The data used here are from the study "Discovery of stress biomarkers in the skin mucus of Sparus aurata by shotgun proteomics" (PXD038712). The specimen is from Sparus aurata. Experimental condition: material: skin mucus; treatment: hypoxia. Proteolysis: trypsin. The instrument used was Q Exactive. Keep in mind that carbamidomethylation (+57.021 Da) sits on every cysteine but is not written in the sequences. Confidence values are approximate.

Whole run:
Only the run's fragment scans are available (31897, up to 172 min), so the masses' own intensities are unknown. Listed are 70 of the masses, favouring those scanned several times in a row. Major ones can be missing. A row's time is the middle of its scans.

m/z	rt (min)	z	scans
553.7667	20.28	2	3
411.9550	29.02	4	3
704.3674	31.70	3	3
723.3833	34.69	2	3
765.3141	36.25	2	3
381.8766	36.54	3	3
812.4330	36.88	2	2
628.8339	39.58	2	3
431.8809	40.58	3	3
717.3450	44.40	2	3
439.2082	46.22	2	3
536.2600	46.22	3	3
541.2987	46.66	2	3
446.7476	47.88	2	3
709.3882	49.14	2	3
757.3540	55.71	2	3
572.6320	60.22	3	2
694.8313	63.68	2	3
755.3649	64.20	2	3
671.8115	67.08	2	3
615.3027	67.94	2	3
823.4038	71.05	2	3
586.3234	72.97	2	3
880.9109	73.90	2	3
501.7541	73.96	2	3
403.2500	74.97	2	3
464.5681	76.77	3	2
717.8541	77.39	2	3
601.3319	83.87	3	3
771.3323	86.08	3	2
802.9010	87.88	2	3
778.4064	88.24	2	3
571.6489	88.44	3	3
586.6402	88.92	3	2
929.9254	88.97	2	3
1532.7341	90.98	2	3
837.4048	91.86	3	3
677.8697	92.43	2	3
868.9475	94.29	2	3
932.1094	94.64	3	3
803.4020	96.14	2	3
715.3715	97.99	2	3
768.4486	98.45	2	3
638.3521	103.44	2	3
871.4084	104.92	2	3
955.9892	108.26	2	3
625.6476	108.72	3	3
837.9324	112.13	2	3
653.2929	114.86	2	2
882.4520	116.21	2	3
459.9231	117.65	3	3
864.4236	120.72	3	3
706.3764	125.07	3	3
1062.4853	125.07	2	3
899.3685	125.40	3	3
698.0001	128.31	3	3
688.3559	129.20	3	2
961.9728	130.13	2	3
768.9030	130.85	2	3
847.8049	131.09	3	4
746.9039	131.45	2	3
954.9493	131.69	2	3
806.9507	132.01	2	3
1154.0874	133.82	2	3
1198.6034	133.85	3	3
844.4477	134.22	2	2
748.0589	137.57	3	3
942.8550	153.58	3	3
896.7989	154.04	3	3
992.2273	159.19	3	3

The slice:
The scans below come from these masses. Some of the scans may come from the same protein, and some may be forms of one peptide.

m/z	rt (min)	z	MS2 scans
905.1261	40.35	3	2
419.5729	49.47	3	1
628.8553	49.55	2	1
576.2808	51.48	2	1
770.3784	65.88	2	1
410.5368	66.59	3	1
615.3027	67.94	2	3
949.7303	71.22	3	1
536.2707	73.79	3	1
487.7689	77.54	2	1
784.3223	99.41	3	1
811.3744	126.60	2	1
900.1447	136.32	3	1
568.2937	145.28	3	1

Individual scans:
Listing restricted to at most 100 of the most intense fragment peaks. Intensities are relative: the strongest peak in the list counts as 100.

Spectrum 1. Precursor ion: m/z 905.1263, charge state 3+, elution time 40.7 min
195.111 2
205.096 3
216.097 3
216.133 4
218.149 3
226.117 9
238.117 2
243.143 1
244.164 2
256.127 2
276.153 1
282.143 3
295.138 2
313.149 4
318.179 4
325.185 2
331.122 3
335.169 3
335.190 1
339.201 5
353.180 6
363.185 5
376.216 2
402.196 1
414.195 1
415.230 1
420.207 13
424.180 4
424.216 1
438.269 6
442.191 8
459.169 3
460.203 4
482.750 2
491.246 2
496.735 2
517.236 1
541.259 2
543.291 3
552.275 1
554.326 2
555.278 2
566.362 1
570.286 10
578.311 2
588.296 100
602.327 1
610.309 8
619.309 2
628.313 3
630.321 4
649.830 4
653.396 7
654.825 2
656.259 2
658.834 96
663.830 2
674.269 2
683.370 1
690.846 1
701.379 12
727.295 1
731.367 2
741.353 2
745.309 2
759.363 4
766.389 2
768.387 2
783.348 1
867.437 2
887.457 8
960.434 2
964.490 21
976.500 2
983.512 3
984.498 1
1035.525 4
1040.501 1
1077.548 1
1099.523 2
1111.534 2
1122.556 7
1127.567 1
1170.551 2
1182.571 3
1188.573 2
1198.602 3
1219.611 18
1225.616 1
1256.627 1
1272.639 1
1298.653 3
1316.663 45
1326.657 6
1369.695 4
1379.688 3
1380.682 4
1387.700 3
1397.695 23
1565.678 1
Candidate sequences:
  SKPQLVSQDSGAGAAPPSAPTSTTTSAAK [secure]
Fragment assignments:
mz,ion
218.149,y2 +AK
376.216,y4 +SA
578.311,y6 +TT
766.389,y8 +ST
867.437,y9 +T
964.490,y10 +P
482.750,y10²⁺
1035.525,y11 +A
1122.556,y12 +S
1219.611,y13 +P
610.309,y13²⁺
1316.663,y14 +P
658.834,y14²⁺
1387.700,y15 +A
216.133,b2 +SK
554.326,b5 +PQL
653.396,b6 +V
983.512,b9 +SQD
1127.567,b11 +SG
1198.602,b12 +A
628.313,b13²⁺ +G
1326.657,b14 +A
663.830,b14²⁺
1397.695,b15 +A
1298.653,y14-H2O
649.830,y14-H2O²⁺
1369.695,y15-H2O
424.216,b4-NH3
555.278,b11-H2O²⁺
619.309,b13-H2O²⁺
654.825,b14-H2O²⁺
1379.688,b15-H2O
195.111,PP internal
216.097,SQ internal
226.117,PQ internal
238.117,PSA-H2O internal
256.127,PSA internal
282.143,PPS internal
331.122,SQD internal
339.201,PQL internal
353.180,APPS internal
438.269,PQLV internal
541.259,PSAPTS internal
1380.682,b15-H2O M+1

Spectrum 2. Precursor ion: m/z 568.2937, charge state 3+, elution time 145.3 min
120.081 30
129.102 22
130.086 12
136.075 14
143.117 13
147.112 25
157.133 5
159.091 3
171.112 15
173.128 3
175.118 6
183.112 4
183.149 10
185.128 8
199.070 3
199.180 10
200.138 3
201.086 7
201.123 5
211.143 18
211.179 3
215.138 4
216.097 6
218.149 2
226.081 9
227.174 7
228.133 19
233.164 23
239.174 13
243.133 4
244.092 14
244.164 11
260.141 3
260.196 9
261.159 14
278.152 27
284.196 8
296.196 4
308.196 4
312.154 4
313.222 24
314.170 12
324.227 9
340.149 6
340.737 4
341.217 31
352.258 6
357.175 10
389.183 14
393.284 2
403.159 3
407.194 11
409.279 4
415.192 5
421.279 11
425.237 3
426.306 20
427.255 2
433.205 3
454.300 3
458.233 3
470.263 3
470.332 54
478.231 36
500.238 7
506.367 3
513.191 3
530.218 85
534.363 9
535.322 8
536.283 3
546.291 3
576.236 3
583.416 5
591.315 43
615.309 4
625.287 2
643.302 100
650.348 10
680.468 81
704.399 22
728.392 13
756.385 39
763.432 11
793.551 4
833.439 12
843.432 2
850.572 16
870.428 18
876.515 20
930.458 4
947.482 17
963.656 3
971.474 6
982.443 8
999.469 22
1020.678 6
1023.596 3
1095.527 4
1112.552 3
Candidate sequences:
  REEDLLNELLAEMK [secure]
Fragment assignments:
mz,ion
147.112,y1 +K
278.152,y2 +M
407.194,y3 +E
478.231,y4 +A
591.315,y5 +L
704.399,y6 +L
833.439,y7 +E
947.482,y8 +N
415.192,b3 +REE
530.218,b4 +D
643.302,b5 +L
756.385,b6 +L
870.428,b7 +N
999.469,b8 +E
500.238,b8²⁺
1112.552,b9 +L
129.102,y1-H2O
130.086,y1-NH3
260.141,y2-H2O
389.183,y3-H2O
930.458,y8-NH3
513.191,b4-NH3
625.287,b5-H2O
982.443,b8-NH3
1095.527,b9-NH3
615.309,a5
728.392,a6
971.474,a8
157.133,LA-CO internal
185.128,LA internal
199.180,LL-CO internal
200.138,LN-CO internal
201.086,AE internal
215.138,EL-CO internal
216.097,NE-CO internal
226.081,NE-H2O internal
227.174,LL internal
228.133,LN internal
243.133,EL internal
244.092,NE internal
314.170,LAE internal
357.175,LNE internal
427.255,ELLA internal
470.263,LLNE internal
Probable second peptide in the scan: LGLGIPLPLLK, charge 2, m/z 567.39; its peaks: b2 171.112, y2 260.196, b3 284.196, b4 341.217, b5 454.300, y4 470.332, y5 583.416, y6 680.468, y7 793.551, y8 850.572, y9 963.656, y10 1020.678

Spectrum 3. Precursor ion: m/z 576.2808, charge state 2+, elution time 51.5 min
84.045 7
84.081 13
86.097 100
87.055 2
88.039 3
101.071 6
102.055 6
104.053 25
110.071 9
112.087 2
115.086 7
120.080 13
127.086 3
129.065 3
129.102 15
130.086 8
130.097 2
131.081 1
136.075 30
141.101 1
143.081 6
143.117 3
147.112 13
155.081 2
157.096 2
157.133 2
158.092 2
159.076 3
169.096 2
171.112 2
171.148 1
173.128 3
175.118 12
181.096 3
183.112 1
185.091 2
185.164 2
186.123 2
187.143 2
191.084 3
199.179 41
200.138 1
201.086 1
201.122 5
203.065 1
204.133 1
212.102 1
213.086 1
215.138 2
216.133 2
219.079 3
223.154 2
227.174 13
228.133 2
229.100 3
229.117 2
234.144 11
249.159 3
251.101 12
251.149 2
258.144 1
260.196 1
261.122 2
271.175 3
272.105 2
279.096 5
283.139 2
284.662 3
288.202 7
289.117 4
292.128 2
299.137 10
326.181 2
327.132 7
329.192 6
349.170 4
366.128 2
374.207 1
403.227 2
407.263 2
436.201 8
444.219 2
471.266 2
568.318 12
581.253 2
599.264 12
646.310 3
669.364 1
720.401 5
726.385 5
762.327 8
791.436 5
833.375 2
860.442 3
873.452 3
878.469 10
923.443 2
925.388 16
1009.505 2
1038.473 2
Candidate sequences:
  IIYYYSDSK [probable]
Fragment assignments:
mz,ion
147.112,y1 +K
234.144,y2 +S
349.170,y3 +D
436.201,y4 +S
599.264,y5 +Y
762.327,y6 +Y
925.388,y7 +Y
1038.473,y8 +I
227.174,b2 +II
129.102,y1-H2O
130.086,y1-NH3
216.133,y2-H2O
581.253,y5-H2O
199.179,a2
203.065,SD internal
251.101,YS internal
299.137,YY-CO internal
327.132,YY internal
366.128,YSD internal
84.081,immonium K-NH3
86.097,immonium L/I
88.039,immonium D
136.075,immonium Y
Probable second peptide in the scan: AAMSAGQQFIK, charge 2, m/z 576.30; its peaks: b2 143.081, y2 260.196, y3 407.263, y6 720.401, y7 791.436, y8 878.469, y9 1009.505

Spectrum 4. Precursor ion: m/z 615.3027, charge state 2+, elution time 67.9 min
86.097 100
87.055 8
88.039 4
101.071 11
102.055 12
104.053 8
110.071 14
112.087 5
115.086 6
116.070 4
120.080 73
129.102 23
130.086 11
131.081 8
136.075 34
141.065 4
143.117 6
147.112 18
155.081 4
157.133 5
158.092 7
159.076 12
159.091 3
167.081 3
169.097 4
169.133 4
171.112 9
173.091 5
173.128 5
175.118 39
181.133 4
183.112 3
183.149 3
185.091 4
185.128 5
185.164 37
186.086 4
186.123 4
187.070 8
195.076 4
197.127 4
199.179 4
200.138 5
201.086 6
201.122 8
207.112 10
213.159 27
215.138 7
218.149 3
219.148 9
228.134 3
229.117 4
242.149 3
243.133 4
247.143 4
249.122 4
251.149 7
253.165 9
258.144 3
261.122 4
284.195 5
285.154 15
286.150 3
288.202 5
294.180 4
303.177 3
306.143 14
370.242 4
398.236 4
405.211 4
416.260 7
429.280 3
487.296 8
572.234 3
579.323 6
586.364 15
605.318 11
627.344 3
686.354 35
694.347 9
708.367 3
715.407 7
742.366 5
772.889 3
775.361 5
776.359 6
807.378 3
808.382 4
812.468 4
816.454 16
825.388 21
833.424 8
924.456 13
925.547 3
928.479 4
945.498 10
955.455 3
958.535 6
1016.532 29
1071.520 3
Candidate sequences:
  SAFVMDEFKR [secure]
Fragment assignments:
mz,ion
175.118,y1 +R
579.323,y4 +EFK
694.347,y5 +D
825.388,y6 +M
924.456,y7 +V
1071.520,y8 +F
159.076,b2 +SA
306.143,b3 +F
405.211,b4 +V
158.092,y1-NH3
807.378,y6-H2O
141.065,b2-H2O
131.081,a2
88.039,immonium D
102.055,immonium E
104.053,immonium M
112.087,immonium R-NH3
120.080,immonium F

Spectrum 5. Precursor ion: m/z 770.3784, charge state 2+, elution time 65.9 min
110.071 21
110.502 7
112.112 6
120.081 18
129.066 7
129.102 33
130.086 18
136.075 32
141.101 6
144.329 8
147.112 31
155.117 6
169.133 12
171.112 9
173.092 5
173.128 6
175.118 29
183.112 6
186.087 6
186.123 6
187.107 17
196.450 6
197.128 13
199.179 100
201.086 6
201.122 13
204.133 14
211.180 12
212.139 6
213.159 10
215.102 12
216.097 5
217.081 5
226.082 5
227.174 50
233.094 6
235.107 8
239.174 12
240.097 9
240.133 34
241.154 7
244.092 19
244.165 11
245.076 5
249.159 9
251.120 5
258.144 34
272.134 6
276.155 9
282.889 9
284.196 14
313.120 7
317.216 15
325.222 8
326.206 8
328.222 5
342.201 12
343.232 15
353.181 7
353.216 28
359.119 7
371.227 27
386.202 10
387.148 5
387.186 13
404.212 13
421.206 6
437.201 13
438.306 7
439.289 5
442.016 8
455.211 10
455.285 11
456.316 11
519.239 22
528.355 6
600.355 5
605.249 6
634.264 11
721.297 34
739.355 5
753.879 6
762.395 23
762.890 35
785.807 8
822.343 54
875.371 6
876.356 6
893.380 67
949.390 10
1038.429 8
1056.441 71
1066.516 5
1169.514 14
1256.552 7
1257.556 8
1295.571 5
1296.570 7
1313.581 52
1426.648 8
Candidate sequences:
  ILGSLYATSDDQEK [secure]
Fragment assignments:
mz,ion
147.112,y1 +K
276.155,y2 +E
404.212,y3 +Q
519.239,y4 +D
634.264,y5 +D
721.297,y6 +S
822.343,y7 +T
893.380,y8 +A
1056.441,y9 +Y
1256.552,y11 +SL
1313.581,y12 +G
227.174,b2 +IL
284.196,b3 +G
371.227,b4 +S
129.102,y1-H2O
130.086,y1-NH3
258.144,y2-H2O
386.202,y3-H2O
387.186,y3-NH3
875.371,y8-H2O
876.356,y8-NH3
1038.429,y9-H2O
1295.571,y12-H2O
353.216,b4-H2O
199.179,a2
343.232,a4
171.112,LG internal
173.092,AT internal
173.128,SL-CO internal
183.112,SL-H2O internal
201.122,SL internal
216.097,DQ-CO internal
235.107,YA internal
244.092,DQ internal
359.119,DDQ internal
421.206,GSLY internal
136.075,immonium Y
1257.556,y11 M+1
1296.570,y12-H2O M+1

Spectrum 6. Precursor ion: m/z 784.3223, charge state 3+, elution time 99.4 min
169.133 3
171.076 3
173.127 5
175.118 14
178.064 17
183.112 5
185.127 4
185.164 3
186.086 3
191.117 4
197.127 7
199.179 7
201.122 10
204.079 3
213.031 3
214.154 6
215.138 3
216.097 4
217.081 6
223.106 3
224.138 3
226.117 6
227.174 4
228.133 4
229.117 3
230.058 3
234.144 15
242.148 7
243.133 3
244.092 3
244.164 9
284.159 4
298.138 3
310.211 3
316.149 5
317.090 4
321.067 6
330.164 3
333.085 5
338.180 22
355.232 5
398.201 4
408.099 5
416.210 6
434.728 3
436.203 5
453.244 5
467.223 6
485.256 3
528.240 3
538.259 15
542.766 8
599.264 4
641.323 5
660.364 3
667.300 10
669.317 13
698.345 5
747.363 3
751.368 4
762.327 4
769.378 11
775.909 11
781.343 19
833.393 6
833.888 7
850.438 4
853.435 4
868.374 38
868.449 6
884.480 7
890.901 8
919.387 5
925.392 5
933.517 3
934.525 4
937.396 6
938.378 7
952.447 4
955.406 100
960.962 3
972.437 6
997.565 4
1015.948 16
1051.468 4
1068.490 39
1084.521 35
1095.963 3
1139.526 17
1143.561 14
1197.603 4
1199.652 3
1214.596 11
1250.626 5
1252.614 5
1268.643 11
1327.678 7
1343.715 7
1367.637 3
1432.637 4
Compared with scan 3, the neutral mass is about 1199.40 Da heavier. Recurring here: that scan's y2, y4, y5, y6 and y7.
Candidate sequences:
  CCSYDGDADRIIYYYSDSK [probable]
Fragment assignments:
mz,ion
234.144,y2 +SK
436.203,y4 +SD
599.264,y5 +Y
762.327,y6 +Y
925.392,y7 +Y
747.363,y12²⁺
833.393,y14²⁺ +GD
890.901,y15²⁺ +D
972.437,y16²⁺ +Y
1015.948,y17²⁺ +S
1095.963,y18²⁺ +C
321.067,b2 +CC
408.099,b3 +S
833.888,y14²⁺ M+1

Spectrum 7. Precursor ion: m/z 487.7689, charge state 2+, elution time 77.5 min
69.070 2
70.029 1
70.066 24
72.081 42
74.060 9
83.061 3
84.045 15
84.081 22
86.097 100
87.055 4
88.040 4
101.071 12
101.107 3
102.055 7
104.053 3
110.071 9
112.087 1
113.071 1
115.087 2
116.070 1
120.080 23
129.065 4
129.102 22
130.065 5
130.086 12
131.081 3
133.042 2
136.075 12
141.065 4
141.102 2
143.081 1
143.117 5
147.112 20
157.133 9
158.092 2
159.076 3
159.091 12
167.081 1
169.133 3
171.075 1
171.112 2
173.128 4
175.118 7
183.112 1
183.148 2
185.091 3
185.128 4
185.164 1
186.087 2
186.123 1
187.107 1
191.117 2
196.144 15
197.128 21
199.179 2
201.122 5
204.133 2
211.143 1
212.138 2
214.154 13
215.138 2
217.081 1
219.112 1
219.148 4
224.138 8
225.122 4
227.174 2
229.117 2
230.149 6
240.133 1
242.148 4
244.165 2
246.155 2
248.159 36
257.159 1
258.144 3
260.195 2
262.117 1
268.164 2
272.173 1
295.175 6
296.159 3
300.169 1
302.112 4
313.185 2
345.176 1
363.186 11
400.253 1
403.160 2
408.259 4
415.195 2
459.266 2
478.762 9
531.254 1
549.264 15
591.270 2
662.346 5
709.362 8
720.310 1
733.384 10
Candidate sequences:
  QLALWDTK [secure]
Fragment assignments:
mz,ion
147.112,y1 +K
248.159,y2 +T
363.186,y3 +D
549.264,y4 +W
662.346,y5 +L
733.384,y6 +A
242.148,b2 +QL
313.185,b3 +A
129.102,y1-H2O
130.086,y1-NH3
230.149,y2-H2O
345.176,y3-H2O
531.254,y4-H2O
224.138,b2-H2O
225.122,b2-NH3
295.175,b3-H2O
296.159,b3-NH3
408.259,b4-H2O
709.362,b6-H2O
101.071,a1
214.154,a2
478.762,parent-H2O²⁺
157.133,LA-CO internal
185.128,LA internal
217.081,DT internal
272.173,LW-CO internal
300.169,LW internal
302.112,WD internal
403.160,WDT internal
415.195,LWD internal
74.060,immonium T
84.045,immonium Q-NH3
84.081,immonium K-NH3
86.097,immonium L/I
88.040,immonium D
101.107,immonium K
159.091,immonium W

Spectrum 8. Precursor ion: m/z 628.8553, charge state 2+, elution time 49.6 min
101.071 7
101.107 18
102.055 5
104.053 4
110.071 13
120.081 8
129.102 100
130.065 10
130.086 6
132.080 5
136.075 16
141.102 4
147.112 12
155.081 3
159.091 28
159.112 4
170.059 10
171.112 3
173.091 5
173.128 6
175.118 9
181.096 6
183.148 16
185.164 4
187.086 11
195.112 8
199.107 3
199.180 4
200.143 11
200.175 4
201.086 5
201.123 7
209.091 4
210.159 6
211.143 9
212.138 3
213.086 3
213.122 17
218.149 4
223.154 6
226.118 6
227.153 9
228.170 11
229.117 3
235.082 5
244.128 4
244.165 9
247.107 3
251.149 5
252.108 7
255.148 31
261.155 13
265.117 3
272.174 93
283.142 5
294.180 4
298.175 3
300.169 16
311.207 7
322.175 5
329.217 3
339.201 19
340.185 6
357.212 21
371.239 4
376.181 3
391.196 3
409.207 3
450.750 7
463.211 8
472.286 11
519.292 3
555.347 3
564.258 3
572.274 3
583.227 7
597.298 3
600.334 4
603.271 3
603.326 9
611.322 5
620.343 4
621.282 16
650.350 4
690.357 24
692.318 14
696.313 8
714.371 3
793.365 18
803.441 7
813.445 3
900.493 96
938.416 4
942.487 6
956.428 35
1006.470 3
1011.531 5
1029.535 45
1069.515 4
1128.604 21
Candidate sequences:
  KVEPISMTVPR [secure]
Fragment assignments:
mz,ion
175.118,y1 +R
371.239,y3 +VP
472.286,y4 +T
603.326,y5 +M
690.357,y6 +S
803.441,y7 +I
900.493,y8 +P
450.750,y8²⁺
1029.535,y9 +E
1128.604,y10 +V
228.170,b2 +KV
357.212,b3 +E
1011.531,y9-H2O
210.159,b2-H2O
211.143,b2-NH3
339.201,b3-H2O
340.185,b3-NH3
101.107,a1
200.175,a2
329.217,a3
620.343,parent-NH3²⁺
173.128,IS-CO internal
201.123,IS internal
229.117,VE internal
298.175,PIS internal
102.055,immonium E
104.053,immonium M
Probable second peptide in the scan: WIYTAGTSDNK, charge 2, m/z 628.30; its peaks: y1 147.112, y2 261.155, b2 300.169, y3 376.181, y4 463.211, y5 564.258, y6 621.282, y7 692.318, y8 793.365, y9 956.428, y10 1069.515

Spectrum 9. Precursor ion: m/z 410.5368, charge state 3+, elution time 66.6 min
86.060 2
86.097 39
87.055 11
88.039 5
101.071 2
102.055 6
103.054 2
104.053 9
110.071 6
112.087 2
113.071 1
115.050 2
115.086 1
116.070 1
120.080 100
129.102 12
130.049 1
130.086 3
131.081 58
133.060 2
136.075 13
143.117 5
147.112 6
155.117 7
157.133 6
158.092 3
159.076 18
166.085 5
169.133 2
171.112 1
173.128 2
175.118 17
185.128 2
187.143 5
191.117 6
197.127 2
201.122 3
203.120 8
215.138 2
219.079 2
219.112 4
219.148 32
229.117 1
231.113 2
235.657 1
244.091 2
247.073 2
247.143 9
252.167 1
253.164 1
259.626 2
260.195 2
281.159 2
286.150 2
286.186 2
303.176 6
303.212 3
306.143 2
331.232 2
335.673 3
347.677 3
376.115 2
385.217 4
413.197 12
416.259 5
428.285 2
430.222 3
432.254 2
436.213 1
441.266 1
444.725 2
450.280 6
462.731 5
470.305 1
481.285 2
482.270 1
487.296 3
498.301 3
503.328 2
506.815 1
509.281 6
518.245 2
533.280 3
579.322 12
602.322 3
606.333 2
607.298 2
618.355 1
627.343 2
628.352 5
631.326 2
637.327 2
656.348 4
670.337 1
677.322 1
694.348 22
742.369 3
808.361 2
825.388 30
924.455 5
The same neutral mass as scan 4, in a different charge state. Shared peaks include scan 4's b2, b3, y1, y4, y5, y6 and y7.
Candidate sequences:
  SAFVMDEFKR [secure]
Fragment assignments:
mz,ion
175.118,y1 +R
303.212,y2 +K
450.280,y3 +F
579.322,y4 +E
694.348,y5 +D
347.677,y5²⁺
825.388,y6 +M
413.197,y6²⁺
924.455,y7 +V
462.731,y7²⁺
159.076,b2 +SA
306.143,b3 +F
158.092,y1-NH3
286.186,y2-NH3
281.159,y4-H2O²⁺
677.322,y5-NH3
808.361,y6-NH3
518.245,b5-H2O
131.081,a2
191.117,AF-CO internal
203.120,VM-CO internal
219.079,MD-CO internal
219.112,AF internal
219.148,FV-CO internal
231.113,VM internal
247.073,MD internal
247.143,FV internal
376.115,MDE internal
88.039,immonium D
102.055,immonium E
104.053,immonium M
112.087,immonium R-NH3
120.080,immonium F

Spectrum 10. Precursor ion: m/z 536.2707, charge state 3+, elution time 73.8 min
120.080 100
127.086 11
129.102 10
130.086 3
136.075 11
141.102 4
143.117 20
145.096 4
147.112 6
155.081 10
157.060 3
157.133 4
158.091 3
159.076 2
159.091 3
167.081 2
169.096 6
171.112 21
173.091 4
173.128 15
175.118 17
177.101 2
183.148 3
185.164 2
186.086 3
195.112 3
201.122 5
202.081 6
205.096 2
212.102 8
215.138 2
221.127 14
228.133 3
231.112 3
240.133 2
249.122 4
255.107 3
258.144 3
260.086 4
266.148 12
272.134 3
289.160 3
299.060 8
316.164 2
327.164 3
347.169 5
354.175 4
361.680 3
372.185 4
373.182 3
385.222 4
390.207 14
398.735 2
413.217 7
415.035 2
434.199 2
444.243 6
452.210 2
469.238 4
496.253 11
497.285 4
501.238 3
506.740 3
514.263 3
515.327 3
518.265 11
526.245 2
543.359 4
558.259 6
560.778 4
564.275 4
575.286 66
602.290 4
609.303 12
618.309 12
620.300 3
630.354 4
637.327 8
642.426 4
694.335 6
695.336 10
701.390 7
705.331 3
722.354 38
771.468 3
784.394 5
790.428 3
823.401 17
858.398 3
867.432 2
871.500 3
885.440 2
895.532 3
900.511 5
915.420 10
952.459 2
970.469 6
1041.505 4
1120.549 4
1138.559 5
Candidate sequences:
  VASNPPAFTFGQTNR [secure]
Fragment assignments:
mz,ion
175.118,y1 +R
289.160,y2 +N
390.207,y3 +T
518.265,y4 +Q
575.286,y5 +G
722.354,y6 +F
361.680,y6²⁺
823.401,y7 +T
970.469,y8 +F
1041.505,y9 +A
1138.559,y10 +P
618.309,y11²⁺ +P
171.112,b2 +VA
258.144,b3 +S
372.185,b4 +N
469.238,b5 +P
637.327,b7 +PA
784.394,b8 +F
885.440,b9 +T
158.091,y1-NH3
272.134,y2-NH3
373.182,y3-NH3
501.238,y4-NH3
558.259,y5-NH3
705.331,y6-NH3
952.459,y8-H2O
1120.549,y10-H2O
560.778,y10-H2O²⁺
609.303,y11-H2O²⁺
240.133,b3-H2O
354.175,b4-H2O
452.210,b5-NH3
620.300,b7-NH3
867.432,b9-H2O
143.117,a2
141.102,PA-CO internal
159.076,AS internal
169.096,PA internal
177.101,FG-CO internal
186.086,GQ internal
195.112,PP internal
202.081,SN internal
205.096,FG internal
212.102,NP internal
221.127,FT-CO internal
231.112,FT-H2O internal
249.122,FT internal
266.148,PPA internal
316.164,PAF internal
413.217,PPAF internal
434.199,TFGQ internal
514.263,PPAFT internal
564.275,PAFTF internal
120.080,immonium F

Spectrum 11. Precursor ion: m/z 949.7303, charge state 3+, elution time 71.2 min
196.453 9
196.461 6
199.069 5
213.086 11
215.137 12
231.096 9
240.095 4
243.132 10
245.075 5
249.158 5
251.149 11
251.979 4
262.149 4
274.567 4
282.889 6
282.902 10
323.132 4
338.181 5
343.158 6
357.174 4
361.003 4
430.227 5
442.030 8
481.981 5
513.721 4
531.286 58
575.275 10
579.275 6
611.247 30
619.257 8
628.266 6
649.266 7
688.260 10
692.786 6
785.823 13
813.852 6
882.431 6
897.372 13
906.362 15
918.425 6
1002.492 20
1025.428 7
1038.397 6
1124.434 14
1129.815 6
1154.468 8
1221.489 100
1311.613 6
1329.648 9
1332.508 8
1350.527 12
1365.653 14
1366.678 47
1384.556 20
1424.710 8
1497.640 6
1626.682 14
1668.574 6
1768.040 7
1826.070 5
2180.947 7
Candidate sequences:
  LHSPSMDEQETELEPSMEQDEEEK [secure]
Fragment assignments:
mz,ion
649.266,y5
906.362,y7 +EQ
1124.434,y9 +SM
1221.489,y10 +P
611.247,y10²⁺
1350.527,y11 +E
251.149,b2 +LH
338.181,b3 +S
897.372,b8
1025.428,b9 +Q
1154.468,b10 +E
628.266,b11²⁺ +T
1384.556,b12 +E
692.786,b12²⁺
1497.640,b13 +L
1626.682,b14 +E
813.852,b14²⁺
1332.508,y11-H2O
619.257,b11-H2O²⁺
213.086,ET-H2O internal
215.137,EL-CO internal
231.096,ET internal
243.132,EL internal
245.075,DE internal
688.260,PSMDEQ internal

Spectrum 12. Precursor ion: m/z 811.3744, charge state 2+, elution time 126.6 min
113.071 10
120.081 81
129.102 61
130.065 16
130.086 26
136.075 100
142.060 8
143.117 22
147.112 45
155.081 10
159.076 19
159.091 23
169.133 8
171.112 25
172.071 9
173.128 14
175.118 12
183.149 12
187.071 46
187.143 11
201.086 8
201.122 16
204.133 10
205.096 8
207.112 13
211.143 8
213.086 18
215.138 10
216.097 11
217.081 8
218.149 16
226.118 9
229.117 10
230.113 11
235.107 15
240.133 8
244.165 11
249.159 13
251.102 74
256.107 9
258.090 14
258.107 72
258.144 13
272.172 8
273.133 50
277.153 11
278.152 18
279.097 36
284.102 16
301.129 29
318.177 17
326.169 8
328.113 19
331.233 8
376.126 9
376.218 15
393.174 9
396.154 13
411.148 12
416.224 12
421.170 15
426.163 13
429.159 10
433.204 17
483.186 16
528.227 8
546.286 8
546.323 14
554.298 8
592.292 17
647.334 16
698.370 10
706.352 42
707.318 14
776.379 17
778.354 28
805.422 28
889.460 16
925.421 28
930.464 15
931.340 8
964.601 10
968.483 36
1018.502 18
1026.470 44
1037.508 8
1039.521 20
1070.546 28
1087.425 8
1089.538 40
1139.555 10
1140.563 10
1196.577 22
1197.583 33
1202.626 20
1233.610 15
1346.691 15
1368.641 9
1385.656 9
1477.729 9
Candidate sequences:
  DYFGLTFADTDTQK [secure]
Fragment assignments:
mz,ion
147.112,y1 +K
376.218,y3 +TQ
592.292,y5 +TD
707.318,y6 +D
778.354,y7 +A
925.421,y8 +F
1026.470,y9 +T
1139.555,y10 +L
1196.577,y11 +G
279.097,b2 +DY
426.163,b3 +F
483.186,b4 +G
129.102,y1-H2O
130.086,y1-NH3
258.144,y2-NH3
251.102,a2
120.081,immonium F
136.075,immonium Y
1140.563,y10 M+1

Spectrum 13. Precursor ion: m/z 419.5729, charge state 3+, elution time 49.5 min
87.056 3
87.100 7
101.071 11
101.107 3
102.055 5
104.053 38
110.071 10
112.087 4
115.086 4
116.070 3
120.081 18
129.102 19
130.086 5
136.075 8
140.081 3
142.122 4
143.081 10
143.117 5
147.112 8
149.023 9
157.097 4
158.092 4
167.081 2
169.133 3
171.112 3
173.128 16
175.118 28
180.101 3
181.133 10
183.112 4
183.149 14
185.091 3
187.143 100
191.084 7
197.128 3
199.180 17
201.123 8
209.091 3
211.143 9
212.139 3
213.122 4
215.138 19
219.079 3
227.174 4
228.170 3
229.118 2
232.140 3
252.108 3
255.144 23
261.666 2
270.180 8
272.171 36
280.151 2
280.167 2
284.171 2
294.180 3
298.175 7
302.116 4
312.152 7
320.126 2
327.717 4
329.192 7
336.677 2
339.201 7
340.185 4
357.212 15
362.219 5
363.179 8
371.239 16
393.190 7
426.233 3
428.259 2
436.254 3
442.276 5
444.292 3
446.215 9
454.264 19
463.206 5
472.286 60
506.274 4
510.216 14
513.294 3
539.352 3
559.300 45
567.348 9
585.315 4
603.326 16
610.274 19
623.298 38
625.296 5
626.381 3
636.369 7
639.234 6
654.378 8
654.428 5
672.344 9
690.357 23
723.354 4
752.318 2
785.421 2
The same neutral mass as scan 8, in a different charge state and at about the same time. Shared peaks include scan 8's b2, b3, y1, y3, y4, y5 and y6.
Candidate sequences:
  KVEPISMTVPR [secure]
Fragment assignments:
mz,ion
175.118,y1 +R
272.171,y2 +P
371.239,y3 +V
472.286,y4 +T
603.326,y5 +M
690.357,y6 +S
228.170,b2 +KV
357.212,b3 +E
454.264,b4 +P
567.348,b5 +I
654.378,b6 +S
785.421,b7 +M
158.092,y1-NH3
255.144,y2-NH3
585.315,y5-H2O
672.344,y6-H2O
336.677,y6-H2O²⁺
211.143,b2-NH3
339.201,b3-H2O
340.185,b3-NH3
436.254,b4-H2O
636.369,b6-H2O
101.107,a1
539.352,a5
626.381,a6
298.175,PIS internal
302.116,SMT-H2O internal
320.126,SMT internal
102.055,immonium E
104.053,immonium M
112.087,immonium R-NH3

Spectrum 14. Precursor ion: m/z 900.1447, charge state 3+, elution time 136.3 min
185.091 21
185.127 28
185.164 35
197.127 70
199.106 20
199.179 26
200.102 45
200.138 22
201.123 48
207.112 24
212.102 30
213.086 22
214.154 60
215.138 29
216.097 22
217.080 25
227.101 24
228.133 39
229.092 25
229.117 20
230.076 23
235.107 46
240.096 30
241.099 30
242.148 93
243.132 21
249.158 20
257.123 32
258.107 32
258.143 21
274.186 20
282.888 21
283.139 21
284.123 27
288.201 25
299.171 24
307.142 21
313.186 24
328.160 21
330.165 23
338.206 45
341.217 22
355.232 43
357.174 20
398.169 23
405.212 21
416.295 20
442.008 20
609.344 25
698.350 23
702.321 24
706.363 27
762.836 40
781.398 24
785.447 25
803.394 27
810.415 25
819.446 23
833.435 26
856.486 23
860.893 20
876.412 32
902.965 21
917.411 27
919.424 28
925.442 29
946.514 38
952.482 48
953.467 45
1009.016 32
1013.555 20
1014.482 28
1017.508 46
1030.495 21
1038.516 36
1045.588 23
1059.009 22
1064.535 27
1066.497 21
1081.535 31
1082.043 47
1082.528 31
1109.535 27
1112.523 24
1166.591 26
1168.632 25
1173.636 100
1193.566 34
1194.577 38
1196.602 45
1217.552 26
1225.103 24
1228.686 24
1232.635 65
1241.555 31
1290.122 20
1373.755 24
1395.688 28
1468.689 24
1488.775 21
Candidate sequences:
  QLLAQQLGAESADSIGAVLNSKDELK [probable]
Fragment assignments:
mz,ion
833.435,y7
946.514,y8 +L
1045.588,y9 +V
1173.636,y11 +GA
1373.755,y13 +SI
1488.775,y14 +D
952.482,y19²⁺
1009.016,y20²⁺ +L
242.148,b2 +QL
355.232,b3 +L
1064.535,y21-NH3²⁺
338.206,b3-NH3
1395.688,b14-NH3
214.154,a2
228.133,GAV internal
240.096,GAE-H2O internal
258.107,GAE internal
258.143,SIG internal
299.171,QLG internal
313.186,LAQ internal
328.160,AQQ internal
341.217,IGAV internal

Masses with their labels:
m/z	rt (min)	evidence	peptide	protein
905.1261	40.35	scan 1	SKPQLVSQDSGAGAAPPSAPTSTTTSAAK	CORO1B
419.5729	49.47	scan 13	KVEPISMTVPR	CORO1B
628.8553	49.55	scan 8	KVEPISMTVPR	CORO1B
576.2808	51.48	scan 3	IIYYYSDSK	PGM3
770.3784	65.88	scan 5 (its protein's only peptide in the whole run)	ILGSLYATSDDQEK	CTR9 (rests on one peptide)
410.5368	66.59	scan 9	SAFVMDEFKR	EEF1G
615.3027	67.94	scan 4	SAFVMDEFKR	EEF1G
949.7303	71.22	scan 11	LHSPSMDEQETELEPSMEQDEEEK	EPB41L1
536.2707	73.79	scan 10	VASNPPAFTFGQTNR	EEF1G
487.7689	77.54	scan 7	QLALWDTK	CORO1B
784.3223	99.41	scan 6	CCSYDGDADRIIYYYSDSK	PGM3
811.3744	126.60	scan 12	DYFGLTFADTDTQK	EPB41L1
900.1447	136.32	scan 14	QLLAQQLGAESADSIGAVLNSKDELK	METTL14
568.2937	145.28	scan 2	REEDLLNELLAEMK	CORO1B

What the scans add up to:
- Scans 1, 2, 7, 8 and 13: 4 peptides of Coronin (CORO1B, A0A671W8P9). These scans cover residues 247-254, 345-355, 410-438 and 463-476 of its 504 residues.
- Scans 3 and 6: 2 peptides of Phosphoacetylglucosamine mutase (PGM3, A0A671X0C9). These scans cover residues 274-292 of its 546 residues.
- Scans 4, 9 and 10: 2 peptides of Eukaryotic translation elongation factor 1 gamma (EEF1G, A0A671VRJ6). These scans cover residues 31-45 and 286-295 of its 429 residues.
- Scans 11 and 12: 2 peptides of Erythrocyte membrane protein band 4.1 like 1 (EPB41L1, A0A671Z3M3). These scans cover residues 91-104 and 416-439 of its 1349 residues.